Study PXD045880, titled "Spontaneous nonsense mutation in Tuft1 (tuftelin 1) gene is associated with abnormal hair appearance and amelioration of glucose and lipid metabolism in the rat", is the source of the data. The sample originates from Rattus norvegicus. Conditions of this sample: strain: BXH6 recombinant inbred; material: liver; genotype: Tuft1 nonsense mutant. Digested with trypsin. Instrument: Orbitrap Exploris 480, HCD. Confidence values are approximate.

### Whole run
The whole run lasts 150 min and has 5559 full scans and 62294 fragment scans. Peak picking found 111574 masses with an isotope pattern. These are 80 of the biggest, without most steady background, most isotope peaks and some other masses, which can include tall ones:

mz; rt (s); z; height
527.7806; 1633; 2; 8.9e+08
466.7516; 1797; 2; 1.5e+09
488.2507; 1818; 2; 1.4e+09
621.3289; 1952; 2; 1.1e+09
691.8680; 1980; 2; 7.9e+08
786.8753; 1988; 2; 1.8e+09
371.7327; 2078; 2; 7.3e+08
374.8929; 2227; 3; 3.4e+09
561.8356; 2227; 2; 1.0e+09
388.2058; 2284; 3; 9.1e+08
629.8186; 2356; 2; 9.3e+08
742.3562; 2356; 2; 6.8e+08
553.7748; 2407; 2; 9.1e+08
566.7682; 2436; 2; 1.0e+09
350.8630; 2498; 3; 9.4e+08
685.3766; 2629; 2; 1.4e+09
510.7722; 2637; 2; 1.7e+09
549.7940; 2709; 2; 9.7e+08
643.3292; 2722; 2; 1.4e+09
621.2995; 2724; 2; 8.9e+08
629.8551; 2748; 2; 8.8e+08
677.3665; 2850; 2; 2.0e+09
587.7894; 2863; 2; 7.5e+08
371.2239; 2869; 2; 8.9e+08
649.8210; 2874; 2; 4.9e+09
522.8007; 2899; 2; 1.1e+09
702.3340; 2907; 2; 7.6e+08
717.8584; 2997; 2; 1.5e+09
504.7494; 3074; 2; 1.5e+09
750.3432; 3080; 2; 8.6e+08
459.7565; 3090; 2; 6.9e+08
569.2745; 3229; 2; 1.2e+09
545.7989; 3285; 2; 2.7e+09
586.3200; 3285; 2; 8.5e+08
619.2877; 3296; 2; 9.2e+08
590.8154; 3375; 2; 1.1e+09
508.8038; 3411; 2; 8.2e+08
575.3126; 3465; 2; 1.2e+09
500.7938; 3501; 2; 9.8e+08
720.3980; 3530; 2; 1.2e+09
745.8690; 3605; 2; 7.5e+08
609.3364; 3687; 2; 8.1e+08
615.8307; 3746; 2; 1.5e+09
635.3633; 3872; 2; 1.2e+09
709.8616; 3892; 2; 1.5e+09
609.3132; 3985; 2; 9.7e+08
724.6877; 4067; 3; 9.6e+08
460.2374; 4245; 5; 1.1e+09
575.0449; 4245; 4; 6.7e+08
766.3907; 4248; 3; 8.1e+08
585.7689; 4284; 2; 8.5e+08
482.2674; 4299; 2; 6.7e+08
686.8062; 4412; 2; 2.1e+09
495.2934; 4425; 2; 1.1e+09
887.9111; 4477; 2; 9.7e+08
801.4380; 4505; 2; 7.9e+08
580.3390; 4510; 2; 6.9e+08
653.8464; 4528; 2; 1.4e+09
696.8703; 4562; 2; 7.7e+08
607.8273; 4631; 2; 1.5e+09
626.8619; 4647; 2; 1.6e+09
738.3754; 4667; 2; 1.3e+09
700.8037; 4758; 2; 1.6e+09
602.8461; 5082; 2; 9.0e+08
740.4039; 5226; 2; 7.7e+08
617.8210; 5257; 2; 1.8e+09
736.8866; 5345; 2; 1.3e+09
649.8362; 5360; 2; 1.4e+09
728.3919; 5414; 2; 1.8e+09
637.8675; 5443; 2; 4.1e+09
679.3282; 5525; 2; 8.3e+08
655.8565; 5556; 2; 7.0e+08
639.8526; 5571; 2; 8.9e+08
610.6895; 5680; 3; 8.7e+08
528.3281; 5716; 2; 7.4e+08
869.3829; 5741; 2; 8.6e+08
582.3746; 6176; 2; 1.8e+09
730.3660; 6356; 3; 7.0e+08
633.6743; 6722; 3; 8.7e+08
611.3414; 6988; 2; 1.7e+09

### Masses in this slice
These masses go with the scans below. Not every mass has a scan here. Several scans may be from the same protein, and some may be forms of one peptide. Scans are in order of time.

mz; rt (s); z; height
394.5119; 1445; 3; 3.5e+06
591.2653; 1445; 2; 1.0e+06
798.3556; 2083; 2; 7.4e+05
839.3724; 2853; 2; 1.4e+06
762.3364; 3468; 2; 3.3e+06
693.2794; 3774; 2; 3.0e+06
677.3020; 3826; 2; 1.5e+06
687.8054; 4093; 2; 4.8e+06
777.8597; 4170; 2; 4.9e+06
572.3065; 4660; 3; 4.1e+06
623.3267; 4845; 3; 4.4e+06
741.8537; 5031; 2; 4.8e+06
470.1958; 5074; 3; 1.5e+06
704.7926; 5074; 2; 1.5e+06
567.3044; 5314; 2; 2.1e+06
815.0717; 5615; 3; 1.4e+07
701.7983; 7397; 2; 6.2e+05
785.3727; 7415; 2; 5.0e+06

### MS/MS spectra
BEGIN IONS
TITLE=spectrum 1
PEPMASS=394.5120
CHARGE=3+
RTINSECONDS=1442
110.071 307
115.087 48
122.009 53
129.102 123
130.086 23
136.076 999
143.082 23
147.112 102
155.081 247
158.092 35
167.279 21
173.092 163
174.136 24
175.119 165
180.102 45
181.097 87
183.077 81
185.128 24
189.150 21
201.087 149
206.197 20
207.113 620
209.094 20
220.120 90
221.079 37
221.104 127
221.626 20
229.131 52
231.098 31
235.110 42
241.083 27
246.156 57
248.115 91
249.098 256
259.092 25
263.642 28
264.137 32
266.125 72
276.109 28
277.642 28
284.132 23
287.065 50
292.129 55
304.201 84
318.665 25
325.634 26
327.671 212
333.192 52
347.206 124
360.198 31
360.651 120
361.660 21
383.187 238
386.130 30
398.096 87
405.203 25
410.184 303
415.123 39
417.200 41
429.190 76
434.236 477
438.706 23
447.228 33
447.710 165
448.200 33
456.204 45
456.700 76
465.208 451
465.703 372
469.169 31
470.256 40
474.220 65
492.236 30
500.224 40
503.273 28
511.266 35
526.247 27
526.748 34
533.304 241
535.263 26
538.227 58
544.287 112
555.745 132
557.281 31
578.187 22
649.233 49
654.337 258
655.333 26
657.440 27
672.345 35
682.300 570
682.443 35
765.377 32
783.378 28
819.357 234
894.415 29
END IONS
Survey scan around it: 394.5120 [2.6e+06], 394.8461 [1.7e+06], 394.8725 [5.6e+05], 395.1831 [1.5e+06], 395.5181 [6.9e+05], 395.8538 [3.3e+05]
Matches:
#1 AYQHC(mmts)VSTAR (confidence 99%)
Ions assigned:
m/z 175.119: y1
m/z 246.156: y2
m/z 347.206: y3
m/z 434.236: y4
m/z 533.304: y5
m/z 682.300: y6
m/z 819.357: y7
m/z 410.184: y7^2+
m/z 474.220: y8^2+
m/z 555.745: y9^2+
m/z 235.110: b2
m/z 500.224: b4
m/z 649.233: b5
m/z 158.092: y1-17
m/z 229.131: y2-17
m/z 465.208: y8-18^2+
m/z 465.703: y8-17^2+
m/z 207.113: a2
m/z 155.081: TA-18 internal
m/z 173.092: TA internal
m/z 264.137: YQ-28 internal
m/z 266.125: QH internal
m/z 287.065: HC(mmts) internal
m/z 292.129: YQ internal
m/z 386.130: HC(mmts)V internal
m/z 415.123: QHC(mmts) internal
m/z 429.190: YQH internal
m/z 578.187: YQHC(mmts) internal
m/z 110.071: immonium H
m/z 136.076: immonium Y

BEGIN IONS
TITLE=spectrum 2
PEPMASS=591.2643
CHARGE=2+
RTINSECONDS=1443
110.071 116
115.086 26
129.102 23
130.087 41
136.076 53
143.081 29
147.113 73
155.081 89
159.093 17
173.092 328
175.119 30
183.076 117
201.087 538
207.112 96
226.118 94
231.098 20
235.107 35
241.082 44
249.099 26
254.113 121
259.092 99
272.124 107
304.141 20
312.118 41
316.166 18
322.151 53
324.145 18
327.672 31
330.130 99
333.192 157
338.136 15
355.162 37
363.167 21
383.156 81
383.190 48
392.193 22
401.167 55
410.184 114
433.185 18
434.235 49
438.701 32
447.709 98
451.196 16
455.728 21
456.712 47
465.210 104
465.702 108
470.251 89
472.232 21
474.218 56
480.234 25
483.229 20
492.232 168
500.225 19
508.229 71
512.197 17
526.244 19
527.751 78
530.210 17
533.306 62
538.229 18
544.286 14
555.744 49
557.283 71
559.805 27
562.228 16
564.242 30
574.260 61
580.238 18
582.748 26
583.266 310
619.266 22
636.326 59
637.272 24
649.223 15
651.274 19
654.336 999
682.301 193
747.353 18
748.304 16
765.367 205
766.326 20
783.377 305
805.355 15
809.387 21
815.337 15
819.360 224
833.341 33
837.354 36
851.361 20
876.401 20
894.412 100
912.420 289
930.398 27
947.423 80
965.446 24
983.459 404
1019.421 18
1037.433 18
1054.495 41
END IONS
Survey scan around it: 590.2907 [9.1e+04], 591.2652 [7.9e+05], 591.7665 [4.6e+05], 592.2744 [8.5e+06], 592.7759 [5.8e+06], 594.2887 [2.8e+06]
The same neutral mass as scan 1, at another charge and at about the same time. Recurring here: that scan's y1, y4, y5, y6, y7, y7^2+, y8^2+ and y9^2+.
Matches:
#1 AYQHC(mmts)VSTAR (confidence 99%)
Ions assigned:
m/z 175.119: y1
m/z 434.235: y4
m/z 533.306: y5
m/z 682.301: y6
m/z 819.360: y7
m/z 410.184: y7^2+
m/z 947.423: y8
m/z 474.218: y8^2+
m/z 555.744: y9^2+
m/z 235.107: b2
m/z 363.167: b3
m/z 500.225: b4
m/z 649.223: b5
m/z 930.398: y8-17
m/z 465.210: y8-18^2+
m/z 465.702: y8-17^2+
m/z 207.112: a2
m/z 472.232: a4
m/z 582.748: prec-17^2+
m/z 110.071: immonium H
m/z 136.076: immonium Y

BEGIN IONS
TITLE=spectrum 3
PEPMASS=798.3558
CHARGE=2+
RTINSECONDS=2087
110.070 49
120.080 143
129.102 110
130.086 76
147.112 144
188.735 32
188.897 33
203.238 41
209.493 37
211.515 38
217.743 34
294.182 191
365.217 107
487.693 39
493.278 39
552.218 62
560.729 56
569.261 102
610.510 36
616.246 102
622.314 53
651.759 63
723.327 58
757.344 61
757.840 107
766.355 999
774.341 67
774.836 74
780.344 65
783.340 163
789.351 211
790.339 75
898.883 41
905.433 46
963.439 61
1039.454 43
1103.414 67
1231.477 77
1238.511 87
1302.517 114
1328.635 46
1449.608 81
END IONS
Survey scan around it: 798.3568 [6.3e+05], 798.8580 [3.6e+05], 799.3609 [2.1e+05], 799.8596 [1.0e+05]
Matches:
#1 RPAEDM(ox)EEEQAFK (confidence 99%)
Ions assigned:
m/z 147.112: y1
m/z 294.182: y2
m/z 365.217: y3
m/z 493.278: y4
m/z 622.314: y5
m/z 569.261: b5
m/z 487.693: b8^2+
m/z 1103.414: b9
m/z 552.218: b9^2+
m/z 1231.477: b10
m/z 616.246: b10^2+
m/z 1302.517: b11
m/z 651.759: b11^2+
m/z 1449.608: b12
m/z 129.102: y1-18
m/z 130.086: y1-17
m/z 963.439: y8-64
m/z 766.355: prec-64^2+
m/z 789.351: prec-18^2+
m/z 120.080: immonium F

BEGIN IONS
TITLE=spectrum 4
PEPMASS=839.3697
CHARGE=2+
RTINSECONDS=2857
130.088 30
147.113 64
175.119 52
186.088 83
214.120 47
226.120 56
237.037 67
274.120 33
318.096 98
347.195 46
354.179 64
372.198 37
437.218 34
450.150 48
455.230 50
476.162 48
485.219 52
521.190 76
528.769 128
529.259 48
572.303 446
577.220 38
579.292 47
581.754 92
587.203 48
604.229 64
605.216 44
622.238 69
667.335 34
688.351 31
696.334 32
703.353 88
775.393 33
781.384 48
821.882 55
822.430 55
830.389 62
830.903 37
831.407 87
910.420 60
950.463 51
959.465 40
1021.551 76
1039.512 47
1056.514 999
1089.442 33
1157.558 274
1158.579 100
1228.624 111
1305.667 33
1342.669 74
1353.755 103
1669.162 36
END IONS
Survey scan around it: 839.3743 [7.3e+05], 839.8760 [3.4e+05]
Matches:
#1 C(mmts)SVNATPQQMPQAEK (confidence 90%)
Ions assigned:
m/z 147.113: y1
m/z 347.195: y3
m/z 572.303: y5
m/z 703.353: y6
m/z 831.407: y7
m/z 959.465: y8
m/z 1056.514: y9
m/z 528.769: y9^2+
m/z 1157.558: y10
m/z 579.292: y10^2+
m/z 1228.624: y11
m/z 1342.669: y12
m/z 237.037: b2
m/z 450.150: b4
m/z 521.190: b5
m/z 622.238: b6
m/z 130.088: y1-17
m/z 1039.512: y9-17
m/z 318.096: b3-18
m/z 604.229: b6-18
m/z 605.216: b6-17
m/z 1089.442: b10-17
m/z 830.389: prec-18^2+
m/z 186.088: NA internal
m/z 214.120: VN internal
m/z 226.120: PQ internal
m/z 354.179: PQQ internal
m/z 455.230: TPQQ internal
m/z 485.219: PQQM internal

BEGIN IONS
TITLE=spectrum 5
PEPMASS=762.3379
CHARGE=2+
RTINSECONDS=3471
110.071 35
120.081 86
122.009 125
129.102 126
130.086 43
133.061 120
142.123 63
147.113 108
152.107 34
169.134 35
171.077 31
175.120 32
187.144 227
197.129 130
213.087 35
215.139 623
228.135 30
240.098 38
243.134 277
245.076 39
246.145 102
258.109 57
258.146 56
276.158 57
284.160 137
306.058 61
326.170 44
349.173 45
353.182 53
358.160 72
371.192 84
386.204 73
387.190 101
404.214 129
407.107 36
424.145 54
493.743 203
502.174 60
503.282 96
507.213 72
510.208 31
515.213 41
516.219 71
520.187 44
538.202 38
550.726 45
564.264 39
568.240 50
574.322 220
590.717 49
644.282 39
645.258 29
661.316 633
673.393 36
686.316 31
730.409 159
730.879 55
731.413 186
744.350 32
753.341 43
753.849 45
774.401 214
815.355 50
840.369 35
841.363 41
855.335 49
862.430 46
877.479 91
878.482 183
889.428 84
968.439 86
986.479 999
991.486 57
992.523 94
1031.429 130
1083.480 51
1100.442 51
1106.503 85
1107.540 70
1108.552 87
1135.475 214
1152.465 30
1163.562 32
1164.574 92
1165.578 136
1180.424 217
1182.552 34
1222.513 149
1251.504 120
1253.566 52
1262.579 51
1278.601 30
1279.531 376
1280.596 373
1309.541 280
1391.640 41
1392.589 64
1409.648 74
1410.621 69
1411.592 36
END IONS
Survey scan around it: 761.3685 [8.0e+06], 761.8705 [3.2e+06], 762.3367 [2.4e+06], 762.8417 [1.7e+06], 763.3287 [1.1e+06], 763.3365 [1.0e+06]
Matches:
#1 LTSSC(mmts)PDLPSQSDK (confidence 99%)
Ions assigned:
m/z 147.113: y1
m/z 349.173: y3
m/z 564.264: y5
m/z 661.316: y6
m/z 774.401: y7
m/z 889.428: y8
m/z 986.479: y9
m/z 493.743: y9^2+
m/z 1135.475: y10
m/z 568.240: y10^2+
m/z 1222.513: y11
m/z 1309.541: y12
m/z 215.139: b2
m/z 538.202: b5
m/z 129.102: y1-18
m/z 130.086: y1-17
m/z 1392.589: y13-18
m/z 197.129: b2-18
m/z 284.160: b3-18
m/z 371.192: b4-18
m/z 520.187: b5-18
m/z 187.144: a2
m/z 510.208: a5
m/z 753.341: prec-18^2+
m/z 213.087: PD internal
m/z 326.170: PDL internal
m/z 515.213: PSQSD internal
m/z 753.849: prec-18^2+ isotope

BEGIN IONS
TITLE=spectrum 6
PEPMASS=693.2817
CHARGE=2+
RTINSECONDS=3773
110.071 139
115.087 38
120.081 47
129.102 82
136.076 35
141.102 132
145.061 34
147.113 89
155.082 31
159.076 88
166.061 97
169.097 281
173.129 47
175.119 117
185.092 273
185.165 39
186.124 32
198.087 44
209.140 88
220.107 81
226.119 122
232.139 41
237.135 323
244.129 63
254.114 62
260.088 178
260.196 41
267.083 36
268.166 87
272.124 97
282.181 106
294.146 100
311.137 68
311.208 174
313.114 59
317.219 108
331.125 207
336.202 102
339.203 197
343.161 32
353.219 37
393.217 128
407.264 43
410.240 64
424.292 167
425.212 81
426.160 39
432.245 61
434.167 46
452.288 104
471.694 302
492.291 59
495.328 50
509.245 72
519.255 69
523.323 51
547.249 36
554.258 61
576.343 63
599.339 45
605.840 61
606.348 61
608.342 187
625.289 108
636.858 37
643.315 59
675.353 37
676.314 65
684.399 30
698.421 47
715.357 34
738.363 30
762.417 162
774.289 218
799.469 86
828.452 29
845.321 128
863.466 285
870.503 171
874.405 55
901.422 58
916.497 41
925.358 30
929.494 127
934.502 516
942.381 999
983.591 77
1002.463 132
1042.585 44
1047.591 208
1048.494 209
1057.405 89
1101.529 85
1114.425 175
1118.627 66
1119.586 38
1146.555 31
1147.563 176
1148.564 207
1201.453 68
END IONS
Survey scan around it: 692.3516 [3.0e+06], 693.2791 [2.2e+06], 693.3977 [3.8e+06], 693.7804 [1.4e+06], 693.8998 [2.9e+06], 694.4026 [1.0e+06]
Matches:
#1 (ac)-AASGDPAC(mmts)AESYR (confidence 99%)
Ions assigned:
m/z 175.119: y1
m/z 425.212: y3
m/z 554.258: y4
m/z 625.289: y5
m/z 774.289: y6
m/z 845.321: y7
m/z 942.381: y8
m/z 471.694: y8^2+
m/z 1057.405: y9
m/z 1114.425: y10
m/z 1201.453: y11
m/z 185.092: b2
m/z 272.124: b3
m/z 925.358: y8-17
m/z 254.114: b3-18
m/z 311.137: b4-18
m/z 426.160: b5-18
m/z 244.129: a3
m/z 260.088: SGD internal
m/z 331.125: ASGD internal
m/z 136.076: immonium Y

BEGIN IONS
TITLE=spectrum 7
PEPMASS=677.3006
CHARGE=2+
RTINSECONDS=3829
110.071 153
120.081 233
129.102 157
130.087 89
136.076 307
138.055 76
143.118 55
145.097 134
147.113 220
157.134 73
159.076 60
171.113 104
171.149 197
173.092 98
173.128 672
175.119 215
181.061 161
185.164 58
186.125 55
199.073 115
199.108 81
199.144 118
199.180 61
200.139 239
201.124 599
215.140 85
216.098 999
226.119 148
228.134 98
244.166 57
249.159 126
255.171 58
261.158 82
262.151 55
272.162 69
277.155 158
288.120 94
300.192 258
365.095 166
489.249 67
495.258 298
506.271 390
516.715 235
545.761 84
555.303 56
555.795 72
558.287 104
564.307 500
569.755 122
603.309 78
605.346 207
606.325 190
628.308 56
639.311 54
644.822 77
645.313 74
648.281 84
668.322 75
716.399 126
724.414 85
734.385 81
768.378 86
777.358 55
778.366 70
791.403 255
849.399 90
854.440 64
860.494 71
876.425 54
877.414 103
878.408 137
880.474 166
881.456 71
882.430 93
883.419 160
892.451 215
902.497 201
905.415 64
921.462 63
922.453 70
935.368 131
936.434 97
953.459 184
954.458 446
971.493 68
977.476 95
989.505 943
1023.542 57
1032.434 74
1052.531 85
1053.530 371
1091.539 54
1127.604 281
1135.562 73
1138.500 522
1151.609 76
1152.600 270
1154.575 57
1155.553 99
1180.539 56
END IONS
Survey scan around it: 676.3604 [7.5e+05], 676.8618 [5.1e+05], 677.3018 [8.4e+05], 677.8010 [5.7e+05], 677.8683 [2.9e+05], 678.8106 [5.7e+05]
Matches:
#1 SQC(mmts)PTGEVPFSR (confidence 99%)
Ions assigned:
m/z 175.119: y1
m/z 262.151: y2
m/z 506.271: y4
m/z 605.346: y5
m/z 734.385: y6
m/z 791.403: y7
m/z 892.451: y8
m/z 989.505: y9
m/z 495.258: y9^2+
m/z 1138.500: y10
m/z 569.755: y10^2+
m/z 216.098: b2
m/z 365.095: b3
m/z 489.249: y4-17
m/z 971.493: y9-18
m/z 199.073: b2-17
m/z 288.120: TGE internal
m/z 120.081: immonium F

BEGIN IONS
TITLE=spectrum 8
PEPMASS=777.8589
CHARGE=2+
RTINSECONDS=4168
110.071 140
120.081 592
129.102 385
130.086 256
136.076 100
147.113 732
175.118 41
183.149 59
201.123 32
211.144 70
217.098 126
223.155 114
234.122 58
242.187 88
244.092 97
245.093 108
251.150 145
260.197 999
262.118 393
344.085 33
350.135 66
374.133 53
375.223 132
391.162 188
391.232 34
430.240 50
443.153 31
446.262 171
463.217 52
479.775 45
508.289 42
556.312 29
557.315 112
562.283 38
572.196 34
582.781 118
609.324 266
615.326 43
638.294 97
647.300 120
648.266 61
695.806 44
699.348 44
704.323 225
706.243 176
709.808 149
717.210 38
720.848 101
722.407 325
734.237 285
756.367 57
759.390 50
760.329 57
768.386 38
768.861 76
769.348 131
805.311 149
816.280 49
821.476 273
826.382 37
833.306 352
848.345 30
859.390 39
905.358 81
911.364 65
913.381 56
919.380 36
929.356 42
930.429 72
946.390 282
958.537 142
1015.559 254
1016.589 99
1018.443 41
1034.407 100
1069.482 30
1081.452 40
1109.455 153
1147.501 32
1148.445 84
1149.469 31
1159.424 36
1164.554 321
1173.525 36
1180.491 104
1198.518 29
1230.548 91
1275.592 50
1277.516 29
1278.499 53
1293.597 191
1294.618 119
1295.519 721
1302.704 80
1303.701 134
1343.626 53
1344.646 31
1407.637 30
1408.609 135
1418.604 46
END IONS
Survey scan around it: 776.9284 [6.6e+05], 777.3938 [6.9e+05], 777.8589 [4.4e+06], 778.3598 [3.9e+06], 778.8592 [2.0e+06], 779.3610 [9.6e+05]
Matches:
#1 FNEC(mmts)GHVLYADIK (confidence 99%)
Ions assigned:
m/z 147.113: y1
m/z 260.197: y2
m/z 375.223: y3
m/z 446.262: y4
m/z 609.324: y5
m/z 722.407: y6
m/z 821.476: y7
m/z 958.537: y8
m/z 479.775: y8^2+
m/z 1015.559: y9
m/z 1164.554: y10
m/z 582.781: y10^2+
m/z 1293.597: y11
m/z 647.300: y11^2+
m/z 1407.637: y12
m/z 704.323: y12^2+
m/z 262.118: b2
m/z 391.162: b3
m/z 734.237: b6
m/z 833.306: b7
m/z 946.390: b8
m/z 1109.455: b9
m/z 1180.491: b10
m/z 1295.519: b11
m/z 648.266: b11^2+
m/z 1408.609: b12
m/z 129.102: y1-18
m/z 130.086: y1-17
m/z 242.187: y2-18
m/z 1275.592: y11-18
m/z 638.294: y11-18^2+
m/z 245.093: b2-17
m/z 374.133: b3-17
m/z 717.210: b6-17
m/z 816.280: b7-17
m/z 929.356: b8-17
m/z 1277.516: b11-18
m/z 1278.499: b11-17
m/z 695.806: b12-18^2+
m/z 234.122: a2
m/z 706.243: a6
m/z 805.311: a7
m/z 769.348: prec-17^2+
m/z 244.092: NE internal
m/z 344.085: C(mmts)GH internal
m/z 350.135: YAD internal
m/z 443.153: C(mmts)GHV internal
m/z 463.217: LYAD internal
m/z 110.071: immonium H
m/z 120.081: immonium F
m/z 136.076: immonium Y

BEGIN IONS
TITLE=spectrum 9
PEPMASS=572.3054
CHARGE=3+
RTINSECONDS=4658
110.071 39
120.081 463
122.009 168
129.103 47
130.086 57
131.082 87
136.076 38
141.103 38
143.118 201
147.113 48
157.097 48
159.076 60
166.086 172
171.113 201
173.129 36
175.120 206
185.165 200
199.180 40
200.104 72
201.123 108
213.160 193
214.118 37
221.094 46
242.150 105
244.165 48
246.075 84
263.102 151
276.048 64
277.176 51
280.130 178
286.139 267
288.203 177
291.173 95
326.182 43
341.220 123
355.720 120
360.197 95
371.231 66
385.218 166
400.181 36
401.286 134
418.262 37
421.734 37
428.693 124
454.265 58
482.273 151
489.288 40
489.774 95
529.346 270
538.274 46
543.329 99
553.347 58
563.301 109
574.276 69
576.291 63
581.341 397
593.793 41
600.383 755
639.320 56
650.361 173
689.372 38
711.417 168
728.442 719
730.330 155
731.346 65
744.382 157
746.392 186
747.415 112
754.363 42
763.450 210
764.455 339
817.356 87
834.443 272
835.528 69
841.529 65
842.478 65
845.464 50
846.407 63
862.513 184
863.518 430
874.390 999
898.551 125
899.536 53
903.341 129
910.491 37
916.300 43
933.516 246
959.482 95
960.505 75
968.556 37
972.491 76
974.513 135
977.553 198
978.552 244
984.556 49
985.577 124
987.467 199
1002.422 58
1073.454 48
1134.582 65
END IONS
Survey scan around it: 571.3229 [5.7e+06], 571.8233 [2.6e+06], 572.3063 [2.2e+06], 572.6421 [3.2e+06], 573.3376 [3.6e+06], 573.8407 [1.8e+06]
Matches:
#1 RVEPVC(mmts)SGLQAQILR (confidence 90%)
Ions assigned:
m/z 175.120: y1
m/z 288.203: y2
m/z 401.286: y3
m/z 529.346: y4
m/z 600.383: y5
m/z 728.442: y6
m/z 841.529: y7
m/z 898.551: y8
m/z 985.577: y9
m/z 1134.582: y10
m/z 385.218: b3
m/z 482.273: b4
m/z 581.341: b5
m/z 291.173: b5^2+
m/z 730.330: b6
m/z 817.356: b7
m/z 874.390: b8
m/z 987.467: b9
m/z 593.793: b11^2+
m/z 711.417: y6-17
m/z 968.556: y9-17
m/z 120.081: b2-17^2+
m/z 400.181: b7-18^2+
m/z 428.693: b8-18^2+
m/z 553.347: a5
m/z 959.482: a9
m/z 143.118: GL-28 internal
m/z 171.113: GL internal
m/z 200.104: QA internal
m/z 242.150: LQ internal

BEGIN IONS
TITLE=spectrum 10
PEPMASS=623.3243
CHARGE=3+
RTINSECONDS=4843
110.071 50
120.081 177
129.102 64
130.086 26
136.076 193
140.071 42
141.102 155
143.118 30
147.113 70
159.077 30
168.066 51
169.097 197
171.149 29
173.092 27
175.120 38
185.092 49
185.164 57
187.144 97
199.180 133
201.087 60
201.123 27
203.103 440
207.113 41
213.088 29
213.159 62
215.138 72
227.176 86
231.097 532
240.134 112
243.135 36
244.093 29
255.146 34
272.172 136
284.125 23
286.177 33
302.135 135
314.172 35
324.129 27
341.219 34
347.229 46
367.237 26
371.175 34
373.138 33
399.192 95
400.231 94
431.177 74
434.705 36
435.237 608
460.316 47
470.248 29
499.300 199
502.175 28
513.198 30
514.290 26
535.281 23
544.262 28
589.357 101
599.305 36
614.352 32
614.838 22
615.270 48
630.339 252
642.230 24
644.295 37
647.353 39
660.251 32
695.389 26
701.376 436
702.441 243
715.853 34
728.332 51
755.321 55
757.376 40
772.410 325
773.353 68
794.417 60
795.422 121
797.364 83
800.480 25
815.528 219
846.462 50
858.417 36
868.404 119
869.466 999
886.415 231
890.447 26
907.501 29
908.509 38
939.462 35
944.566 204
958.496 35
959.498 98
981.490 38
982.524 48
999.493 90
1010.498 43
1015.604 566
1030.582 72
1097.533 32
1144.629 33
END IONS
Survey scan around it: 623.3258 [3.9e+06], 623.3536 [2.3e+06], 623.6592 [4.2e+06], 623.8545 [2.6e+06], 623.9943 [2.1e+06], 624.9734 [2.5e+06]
Matches:
#1 ILEDQESALPAAMVQPR (confidence 99%)
Ions assigned:
m/z 175.120: y1
m/z 272.172: y2
m/z 400.231: y3
m/z 499.300: y4
m/z 630.339: y5
m/z 701.376: y6
m/z 772.410: y7
m/z 869.466: y8
m/z 435.237: y8^2+
m/z 227.176: b2
m/z 599.305: b5
m/z 886.415: b8
m/z 999.493: b9
m/z 255.146: y2-17
m/z 797.364: b7-18
m/z 868.404: b8-18
m/z 981.490: b9-18
m/z 199.180: a2
m/z 858.417: a8
m/z 240.134: PAA internal
m/z 371.175: PAAM internal
m/z 373.138: EDQ internal
m/z 502.175: EDQE internal
Probable second peptide in the scan: TEAELLELTVK (2+, m/z 623.35): y1 147.113, b2 231.097, b3 302.135, y3 347.229, b4 431.177, y4 460.316, b5 544.262, y5 589.357, y6 702.441, y7 815.528, y8 944.566, y9 1015.604

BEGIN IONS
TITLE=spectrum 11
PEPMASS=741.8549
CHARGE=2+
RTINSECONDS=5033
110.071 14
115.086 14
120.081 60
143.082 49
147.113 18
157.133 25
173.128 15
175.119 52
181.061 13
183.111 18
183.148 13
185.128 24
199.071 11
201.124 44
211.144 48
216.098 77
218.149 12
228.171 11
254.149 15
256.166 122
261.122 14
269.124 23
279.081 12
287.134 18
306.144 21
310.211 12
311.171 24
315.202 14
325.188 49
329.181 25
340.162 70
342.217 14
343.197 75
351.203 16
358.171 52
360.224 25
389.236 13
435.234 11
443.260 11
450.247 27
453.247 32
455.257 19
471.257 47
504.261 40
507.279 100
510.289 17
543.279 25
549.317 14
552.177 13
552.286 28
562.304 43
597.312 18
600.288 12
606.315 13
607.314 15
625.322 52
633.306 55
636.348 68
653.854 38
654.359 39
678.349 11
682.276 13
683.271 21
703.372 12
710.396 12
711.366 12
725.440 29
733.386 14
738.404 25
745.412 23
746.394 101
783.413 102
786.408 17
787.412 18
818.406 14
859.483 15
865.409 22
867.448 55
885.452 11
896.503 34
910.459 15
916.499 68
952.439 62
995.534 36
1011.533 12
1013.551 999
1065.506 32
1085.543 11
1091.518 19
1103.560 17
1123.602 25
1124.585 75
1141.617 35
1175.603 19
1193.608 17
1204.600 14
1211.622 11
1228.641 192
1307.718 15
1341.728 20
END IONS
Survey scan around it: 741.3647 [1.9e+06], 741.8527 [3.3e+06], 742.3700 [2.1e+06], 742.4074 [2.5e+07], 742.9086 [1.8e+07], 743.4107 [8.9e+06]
Matches:
#1 EDNNNLFSVQFR (confidence 90%)
Ions assigned:
m/z 175.119: y1
m/z 450.247: y3
m/z 549.317: y4
m/z 636.348: y5
m/z 783.413: y6
m/z 896.503: y7
m/z 1124.585: y9
m/z 682.276: b6-18
m/z 683.271: b6-17
m/z 120.081: immonium F
Probable second peptide in the scan: AAISQPGILEDLEK (2+, m/z 742.41): b2 143.082, y1 147.113, b3 256.166, b4 343.197, b5 471.257, y5 633.306, y6 746.394, y7 859.483, y8 916.499, y9 1013.551, y10 1141.617, y11 1228.641, y12 1341.728

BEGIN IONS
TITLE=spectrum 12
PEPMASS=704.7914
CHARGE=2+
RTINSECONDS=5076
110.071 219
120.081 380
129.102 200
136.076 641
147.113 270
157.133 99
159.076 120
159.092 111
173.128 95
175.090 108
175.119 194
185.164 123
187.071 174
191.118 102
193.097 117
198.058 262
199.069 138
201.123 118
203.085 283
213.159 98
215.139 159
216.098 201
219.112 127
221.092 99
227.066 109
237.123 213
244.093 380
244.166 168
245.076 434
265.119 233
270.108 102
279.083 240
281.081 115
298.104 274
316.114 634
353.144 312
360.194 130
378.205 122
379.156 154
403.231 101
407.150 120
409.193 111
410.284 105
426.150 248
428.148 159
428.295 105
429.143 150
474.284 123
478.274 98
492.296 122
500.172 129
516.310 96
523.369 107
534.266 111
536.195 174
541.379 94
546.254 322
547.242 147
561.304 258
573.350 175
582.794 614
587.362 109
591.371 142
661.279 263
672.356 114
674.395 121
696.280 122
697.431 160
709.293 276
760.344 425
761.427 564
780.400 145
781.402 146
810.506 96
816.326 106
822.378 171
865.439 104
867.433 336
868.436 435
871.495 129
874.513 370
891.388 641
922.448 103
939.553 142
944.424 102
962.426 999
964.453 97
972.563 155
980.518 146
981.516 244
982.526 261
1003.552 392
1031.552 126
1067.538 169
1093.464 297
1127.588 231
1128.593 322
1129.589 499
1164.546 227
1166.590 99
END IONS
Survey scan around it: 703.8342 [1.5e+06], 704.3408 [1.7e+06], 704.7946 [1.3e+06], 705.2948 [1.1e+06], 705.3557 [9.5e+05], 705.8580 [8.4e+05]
Matches:
#1 EDAMAMVDHC(mmts)LK (confidence 99%)
Ions assigned:
m/z 147.113: y1
m/z 409.193: y3
m/z 546.254: y4
m/z 661.279: y5
m/z 760.344: y6
m/z 891.388: y7
m/z 962.426: y8
m/z 1093.464: y9
m/z 547.242: y9^2+
m/z 245.076: b2
m/z 316.114: b3
m/z 129.102: y1-18
m/z 944.424: y8-18
m/z 227.066: b2-18
m/z 298.104: b3-18
m/z 429.143: b4-18
m/z 696.280: prec-17^2+
m/z 110.071: immonium H
Probable second peptide in the scan: M(ox)MFLSSATAFQR (2+, m/z 703.34): y1 175.119, b2 279.083, b3 426.150, y7 780.400, y8 867.433, y9 980.518, y10 1127.588

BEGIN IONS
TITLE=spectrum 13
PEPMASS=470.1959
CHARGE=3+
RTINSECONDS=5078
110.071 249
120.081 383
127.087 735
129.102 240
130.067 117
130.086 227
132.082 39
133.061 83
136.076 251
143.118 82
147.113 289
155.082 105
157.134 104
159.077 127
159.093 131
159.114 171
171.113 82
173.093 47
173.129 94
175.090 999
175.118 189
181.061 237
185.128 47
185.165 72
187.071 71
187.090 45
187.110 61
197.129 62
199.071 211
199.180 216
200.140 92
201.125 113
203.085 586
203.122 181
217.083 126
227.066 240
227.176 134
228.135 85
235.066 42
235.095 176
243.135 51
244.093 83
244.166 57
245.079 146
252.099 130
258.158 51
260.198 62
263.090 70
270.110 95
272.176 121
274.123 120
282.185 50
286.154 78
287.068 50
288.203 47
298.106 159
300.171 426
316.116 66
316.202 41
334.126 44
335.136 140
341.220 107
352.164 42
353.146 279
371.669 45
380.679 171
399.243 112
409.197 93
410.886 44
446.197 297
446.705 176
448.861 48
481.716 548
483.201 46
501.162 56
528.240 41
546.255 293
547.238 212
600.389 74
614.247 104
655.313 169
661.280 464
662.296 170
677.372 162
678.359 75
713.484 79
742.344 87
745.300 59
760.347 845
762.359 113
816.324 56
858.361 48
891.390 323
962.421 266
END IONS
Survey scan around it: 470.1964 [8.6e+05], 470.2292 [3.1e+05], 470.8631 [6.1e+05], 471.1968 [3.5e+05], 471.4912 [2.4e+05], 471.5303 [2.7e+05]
Same neutral mass as scan 12, in a different charge state and at about the same time. Shared peaks include scan 12's y1, y3, y4, y5, y6, y7, y8 and y9^2+.
Matches:
#1 EDAMAMVDHC(mmts)LK (confidence 99%)
Ions assigned:
m/z 147.113: y1
m/z 260.198: y2
m/z 409.197: y3
m/z 546.255: y4
m/z 661.280: y5
m/z 760.347: y6
m/z 380.679: y6^2+
m/z 891.390: y7
m/z 446.197: y7^2+
m/z 962.421: y8
m/z 481.716: y8^2+
m/z 547.238: y9^2+
m/z 245.079: b2
m/z 316.116: b3
m/z 129.102: y1-18
m/z 130.086: y1-17
m/z 528.240: y4-18
m/z 742.344: y6-18
m/z 371.669: y6-18^2+
m/z 227.066: b2-18
m/z 298.106: b3-18
m/z 217.083: a2
m/z 274.123: AMA internal
m/z 334.126: MAM internal
m/z 352.164: VDH internal
m/z 483.201: MVDH internal
m/z 501.162: VDHC(mmts) internal
m/z 110.071: immonium H

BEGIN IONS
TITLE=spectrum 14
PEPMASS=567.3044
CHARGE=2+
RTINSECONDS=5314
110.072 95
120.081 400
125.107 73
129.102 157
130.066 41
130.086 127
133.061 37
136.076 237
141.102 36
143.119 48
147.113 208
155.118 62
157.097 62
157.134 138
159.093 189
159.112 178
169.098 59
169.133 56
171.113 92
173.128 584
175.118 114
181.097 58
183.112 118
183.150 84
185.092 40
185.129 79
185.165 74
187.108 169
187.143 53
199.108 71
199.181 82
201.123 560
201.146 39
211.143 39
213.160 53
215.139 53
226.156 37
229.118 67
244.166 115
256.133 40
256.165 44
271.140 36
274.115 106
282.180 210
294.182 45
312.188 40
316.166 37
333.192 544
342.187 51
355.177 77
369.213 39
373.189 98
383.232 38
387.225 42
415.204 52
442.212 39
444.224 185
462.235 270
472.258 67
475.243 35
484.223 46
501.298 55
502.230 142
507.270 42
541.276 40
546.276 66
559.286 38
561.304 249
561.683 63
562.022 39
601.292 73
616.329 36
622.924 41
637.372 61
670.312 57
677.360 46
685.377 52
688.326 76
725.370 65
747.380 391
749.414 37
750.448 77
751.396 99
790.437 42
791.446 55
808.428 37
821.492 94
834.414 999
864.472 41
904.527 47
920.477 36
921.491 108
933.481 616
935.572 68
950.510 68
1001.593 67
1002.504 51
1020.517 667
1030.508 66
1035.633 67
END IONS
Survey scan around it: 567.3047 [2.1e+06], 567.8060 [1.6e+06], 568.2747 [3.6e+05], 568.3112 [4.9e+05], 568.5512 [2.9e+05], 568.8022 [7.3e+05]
Matches:
#1 LSVSWVEWK (confidence 99%)
Ions assigned:
m/z 147.113: y1
m/z 333.192: y2
m/z 462.235: y3
m/z 561.304: y4
m/z 747.380: y5
m/z 834.414: y6
m/z 933.481: y7
m/z 1020.517: y8
m/z 201.123: b2
m/z 387.225: b4
m/z 129.102: y1-18
m/z 130.086: y1-17
m/z 316.166: y2-17
m/z 444.224: y3-18
m/z 1002.504: y8-18
m/z 183.112: b2-18
m/z 282.180: b3-18
m/z 369.213: b4-18
m/z 173.128: a2
m/z 159.112: SV-28 internal
m/z 169.098: SV-18 internal
m/z 187.108: SV internal
m/z 229.118: VE internal
m/z 355.177: VSW-18 internal
m/z 373.189: VSW internal
m/z 472.258: VSWV internal
m/z 502.230: SWVE internal
m/z 159.093: immonium W

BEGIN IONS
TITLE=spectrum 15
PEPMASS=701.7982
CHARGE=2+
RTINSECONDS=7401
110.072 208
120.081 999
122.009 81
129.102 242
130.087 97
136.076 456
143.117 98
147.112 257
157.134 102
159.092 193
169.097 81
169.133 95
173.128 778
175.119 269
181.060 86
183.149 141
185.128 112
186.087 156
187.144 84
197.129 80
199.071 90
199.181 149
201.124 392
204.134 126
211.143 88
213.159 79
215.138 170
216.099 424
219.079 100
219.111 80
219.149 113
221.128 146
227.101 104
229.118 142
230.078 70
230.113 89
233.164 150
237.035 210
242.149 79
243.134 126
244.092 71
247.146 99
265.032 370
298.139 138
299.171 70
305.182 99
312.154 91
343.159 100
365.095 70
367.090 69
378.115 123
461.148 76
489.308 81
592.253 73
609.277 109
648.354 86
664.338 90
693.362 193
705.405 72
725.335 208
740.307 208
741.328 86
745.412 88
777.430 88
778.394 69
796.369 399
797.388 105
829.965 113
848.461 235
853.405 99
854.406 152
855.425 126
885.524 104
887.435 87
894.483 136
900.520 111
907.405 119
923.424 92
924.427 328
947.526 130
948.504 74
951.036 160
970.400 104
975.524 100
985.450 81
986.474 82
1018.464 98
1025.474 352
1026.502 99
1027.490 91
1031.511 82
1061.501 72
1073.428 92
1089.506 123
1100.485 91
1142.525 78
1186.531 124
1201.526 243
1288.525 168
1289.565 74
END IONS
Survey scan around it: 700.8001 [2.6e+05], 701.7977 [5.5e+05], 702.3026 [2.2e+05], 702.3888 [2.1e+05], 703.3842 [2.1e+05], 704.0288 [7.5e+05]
Matches:
#1 DC(mmts)LTQAC(mmts)SALTGK (confidence 99%)
Ions assigned:
m/z 147.112: y1
m/z 204.134: y2
m/z 305.182: y3
m/z 489.308: y5
m/z 725.335: y7
m/z 796.369: y8
m/z 924.427: y9
m/z 1025.474: y10
m/z 265.032: b2
m/z 378.115: b3
m/z 129.102: y1-18
m/z 130.087: y1-17
m/z 907.405: y9-17
m/z 461.148: b4-18
m/z 237.035: a2

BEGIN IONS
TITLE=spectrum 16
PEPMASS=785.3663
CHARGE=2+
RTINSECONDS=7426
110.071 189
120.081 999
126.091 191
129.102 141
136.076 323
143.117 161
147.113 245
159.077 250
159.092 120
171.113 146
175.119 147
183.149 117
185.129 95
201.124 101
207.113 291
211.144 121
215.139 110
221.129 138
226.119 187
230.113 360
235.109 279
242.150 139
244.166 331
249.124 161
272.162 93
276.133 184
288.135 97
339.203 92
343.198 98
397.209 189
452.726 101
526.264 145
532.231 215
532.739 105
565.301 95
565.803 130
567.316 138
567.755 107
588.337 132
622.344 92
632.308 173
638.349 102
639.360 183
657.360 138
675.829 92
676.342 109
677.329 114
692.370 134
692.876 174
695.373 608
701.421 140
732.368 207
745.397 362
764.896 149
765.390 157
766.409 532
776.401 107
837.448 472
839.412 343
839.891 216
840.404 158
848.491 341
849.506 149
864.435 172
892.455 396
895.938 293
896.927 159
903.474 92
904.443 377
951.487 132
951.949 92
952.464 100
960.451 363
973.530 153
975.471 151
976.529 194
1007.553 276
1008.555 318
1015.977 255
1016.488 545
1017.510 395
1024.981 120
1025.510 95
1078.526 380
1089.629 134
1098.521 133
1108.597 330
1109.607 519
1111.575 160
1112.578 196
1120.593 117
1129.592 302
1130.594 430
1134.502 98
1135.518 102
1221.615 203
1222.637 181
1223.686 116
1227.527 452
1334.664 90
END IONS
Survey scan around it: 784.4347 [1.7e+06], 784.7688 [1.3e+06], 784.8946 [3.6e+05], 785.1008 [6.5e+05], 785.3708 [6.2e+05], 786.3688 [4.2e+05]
Matches:
#1 TGALC(mmts)WFLDEAAAR (confidence 99%)
Ions assigned:
m/z 175.119: y1
m/z 632.308: y6
m/z 745.397: y7
m/z 892.455: y8
m/z 1078.526: y9
m/z 1227.527: y10
m/z 159.077: b2
m/z 230.113: b3
m/z 343.198: b4
m/z 120.081: immonium F
m/z 159.092: immonium W

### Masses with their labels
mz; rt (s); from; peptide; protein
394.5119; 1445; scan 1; AYQHC(mmts)VSTAR; Chchd6
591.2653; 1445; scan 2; AYQHC(mmts)VSTAR; Chchd6
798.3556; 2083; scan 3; RPAEDM(ox)EEEQAFK; Hnrnpk
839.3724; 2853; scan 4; C(mmts)SVNATPQQMPQAEK; Pitrm1
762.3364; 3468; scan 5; LTSSC(mmts)PDLPSQSDK; Stx17
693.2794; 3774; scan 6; (ac)-AASGDPAC(mmts)AESYR; Adsl
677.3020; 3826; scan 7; SQC(mmts)PTGEVPFSR; Dennd4c
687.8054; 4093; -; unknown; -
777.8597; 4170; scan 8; FNEC(mmts)GHVLYADIK; Hnrnpm
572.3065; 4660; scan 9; RVEPVC(mmts)SGLQAQILR; Chchd6
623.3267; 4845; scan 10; ILEDQESALPAAMVQPR; Pgls
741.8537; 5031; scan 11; EDNNNLFSVQFR; Pitrm1
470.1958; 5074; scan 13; EDAMAMVDHC(mmts)LK; Matr3
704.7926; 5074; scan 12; EDAMAMVDHC(mmts)LK; Matr3
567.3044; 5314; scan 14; LSVSWVEWK; Plin2
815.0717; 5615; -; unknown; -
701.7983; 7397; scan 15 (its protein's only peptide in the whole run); DC(mmts)LTQAC(mmts)SALTGK; Arfrp1 (rests on one peptide)
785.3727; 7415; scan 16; TGALC(mmts)WFLDEAAAR; Pgls

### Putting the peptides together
- Scans 1, 2 and 9: 2 peptides of MICOS complex subunit Mic25 (Chchd6, D4A7N1). These scans cover residues 218-232 and 250-259 of its 261 residues.
- Scans 4 and 11: 2 peptides of Presequence protease, mitochondrial (Pitrm1, A0A0G2K6D5). These scans cover residues 81-92 and 779-793 of its 1035 residues.
- Scans 10 and 16: 2 peptides of 6-phosphogluconolactonase (Pgls, P85971). These scans cover residues 215-245 of its 257 residues.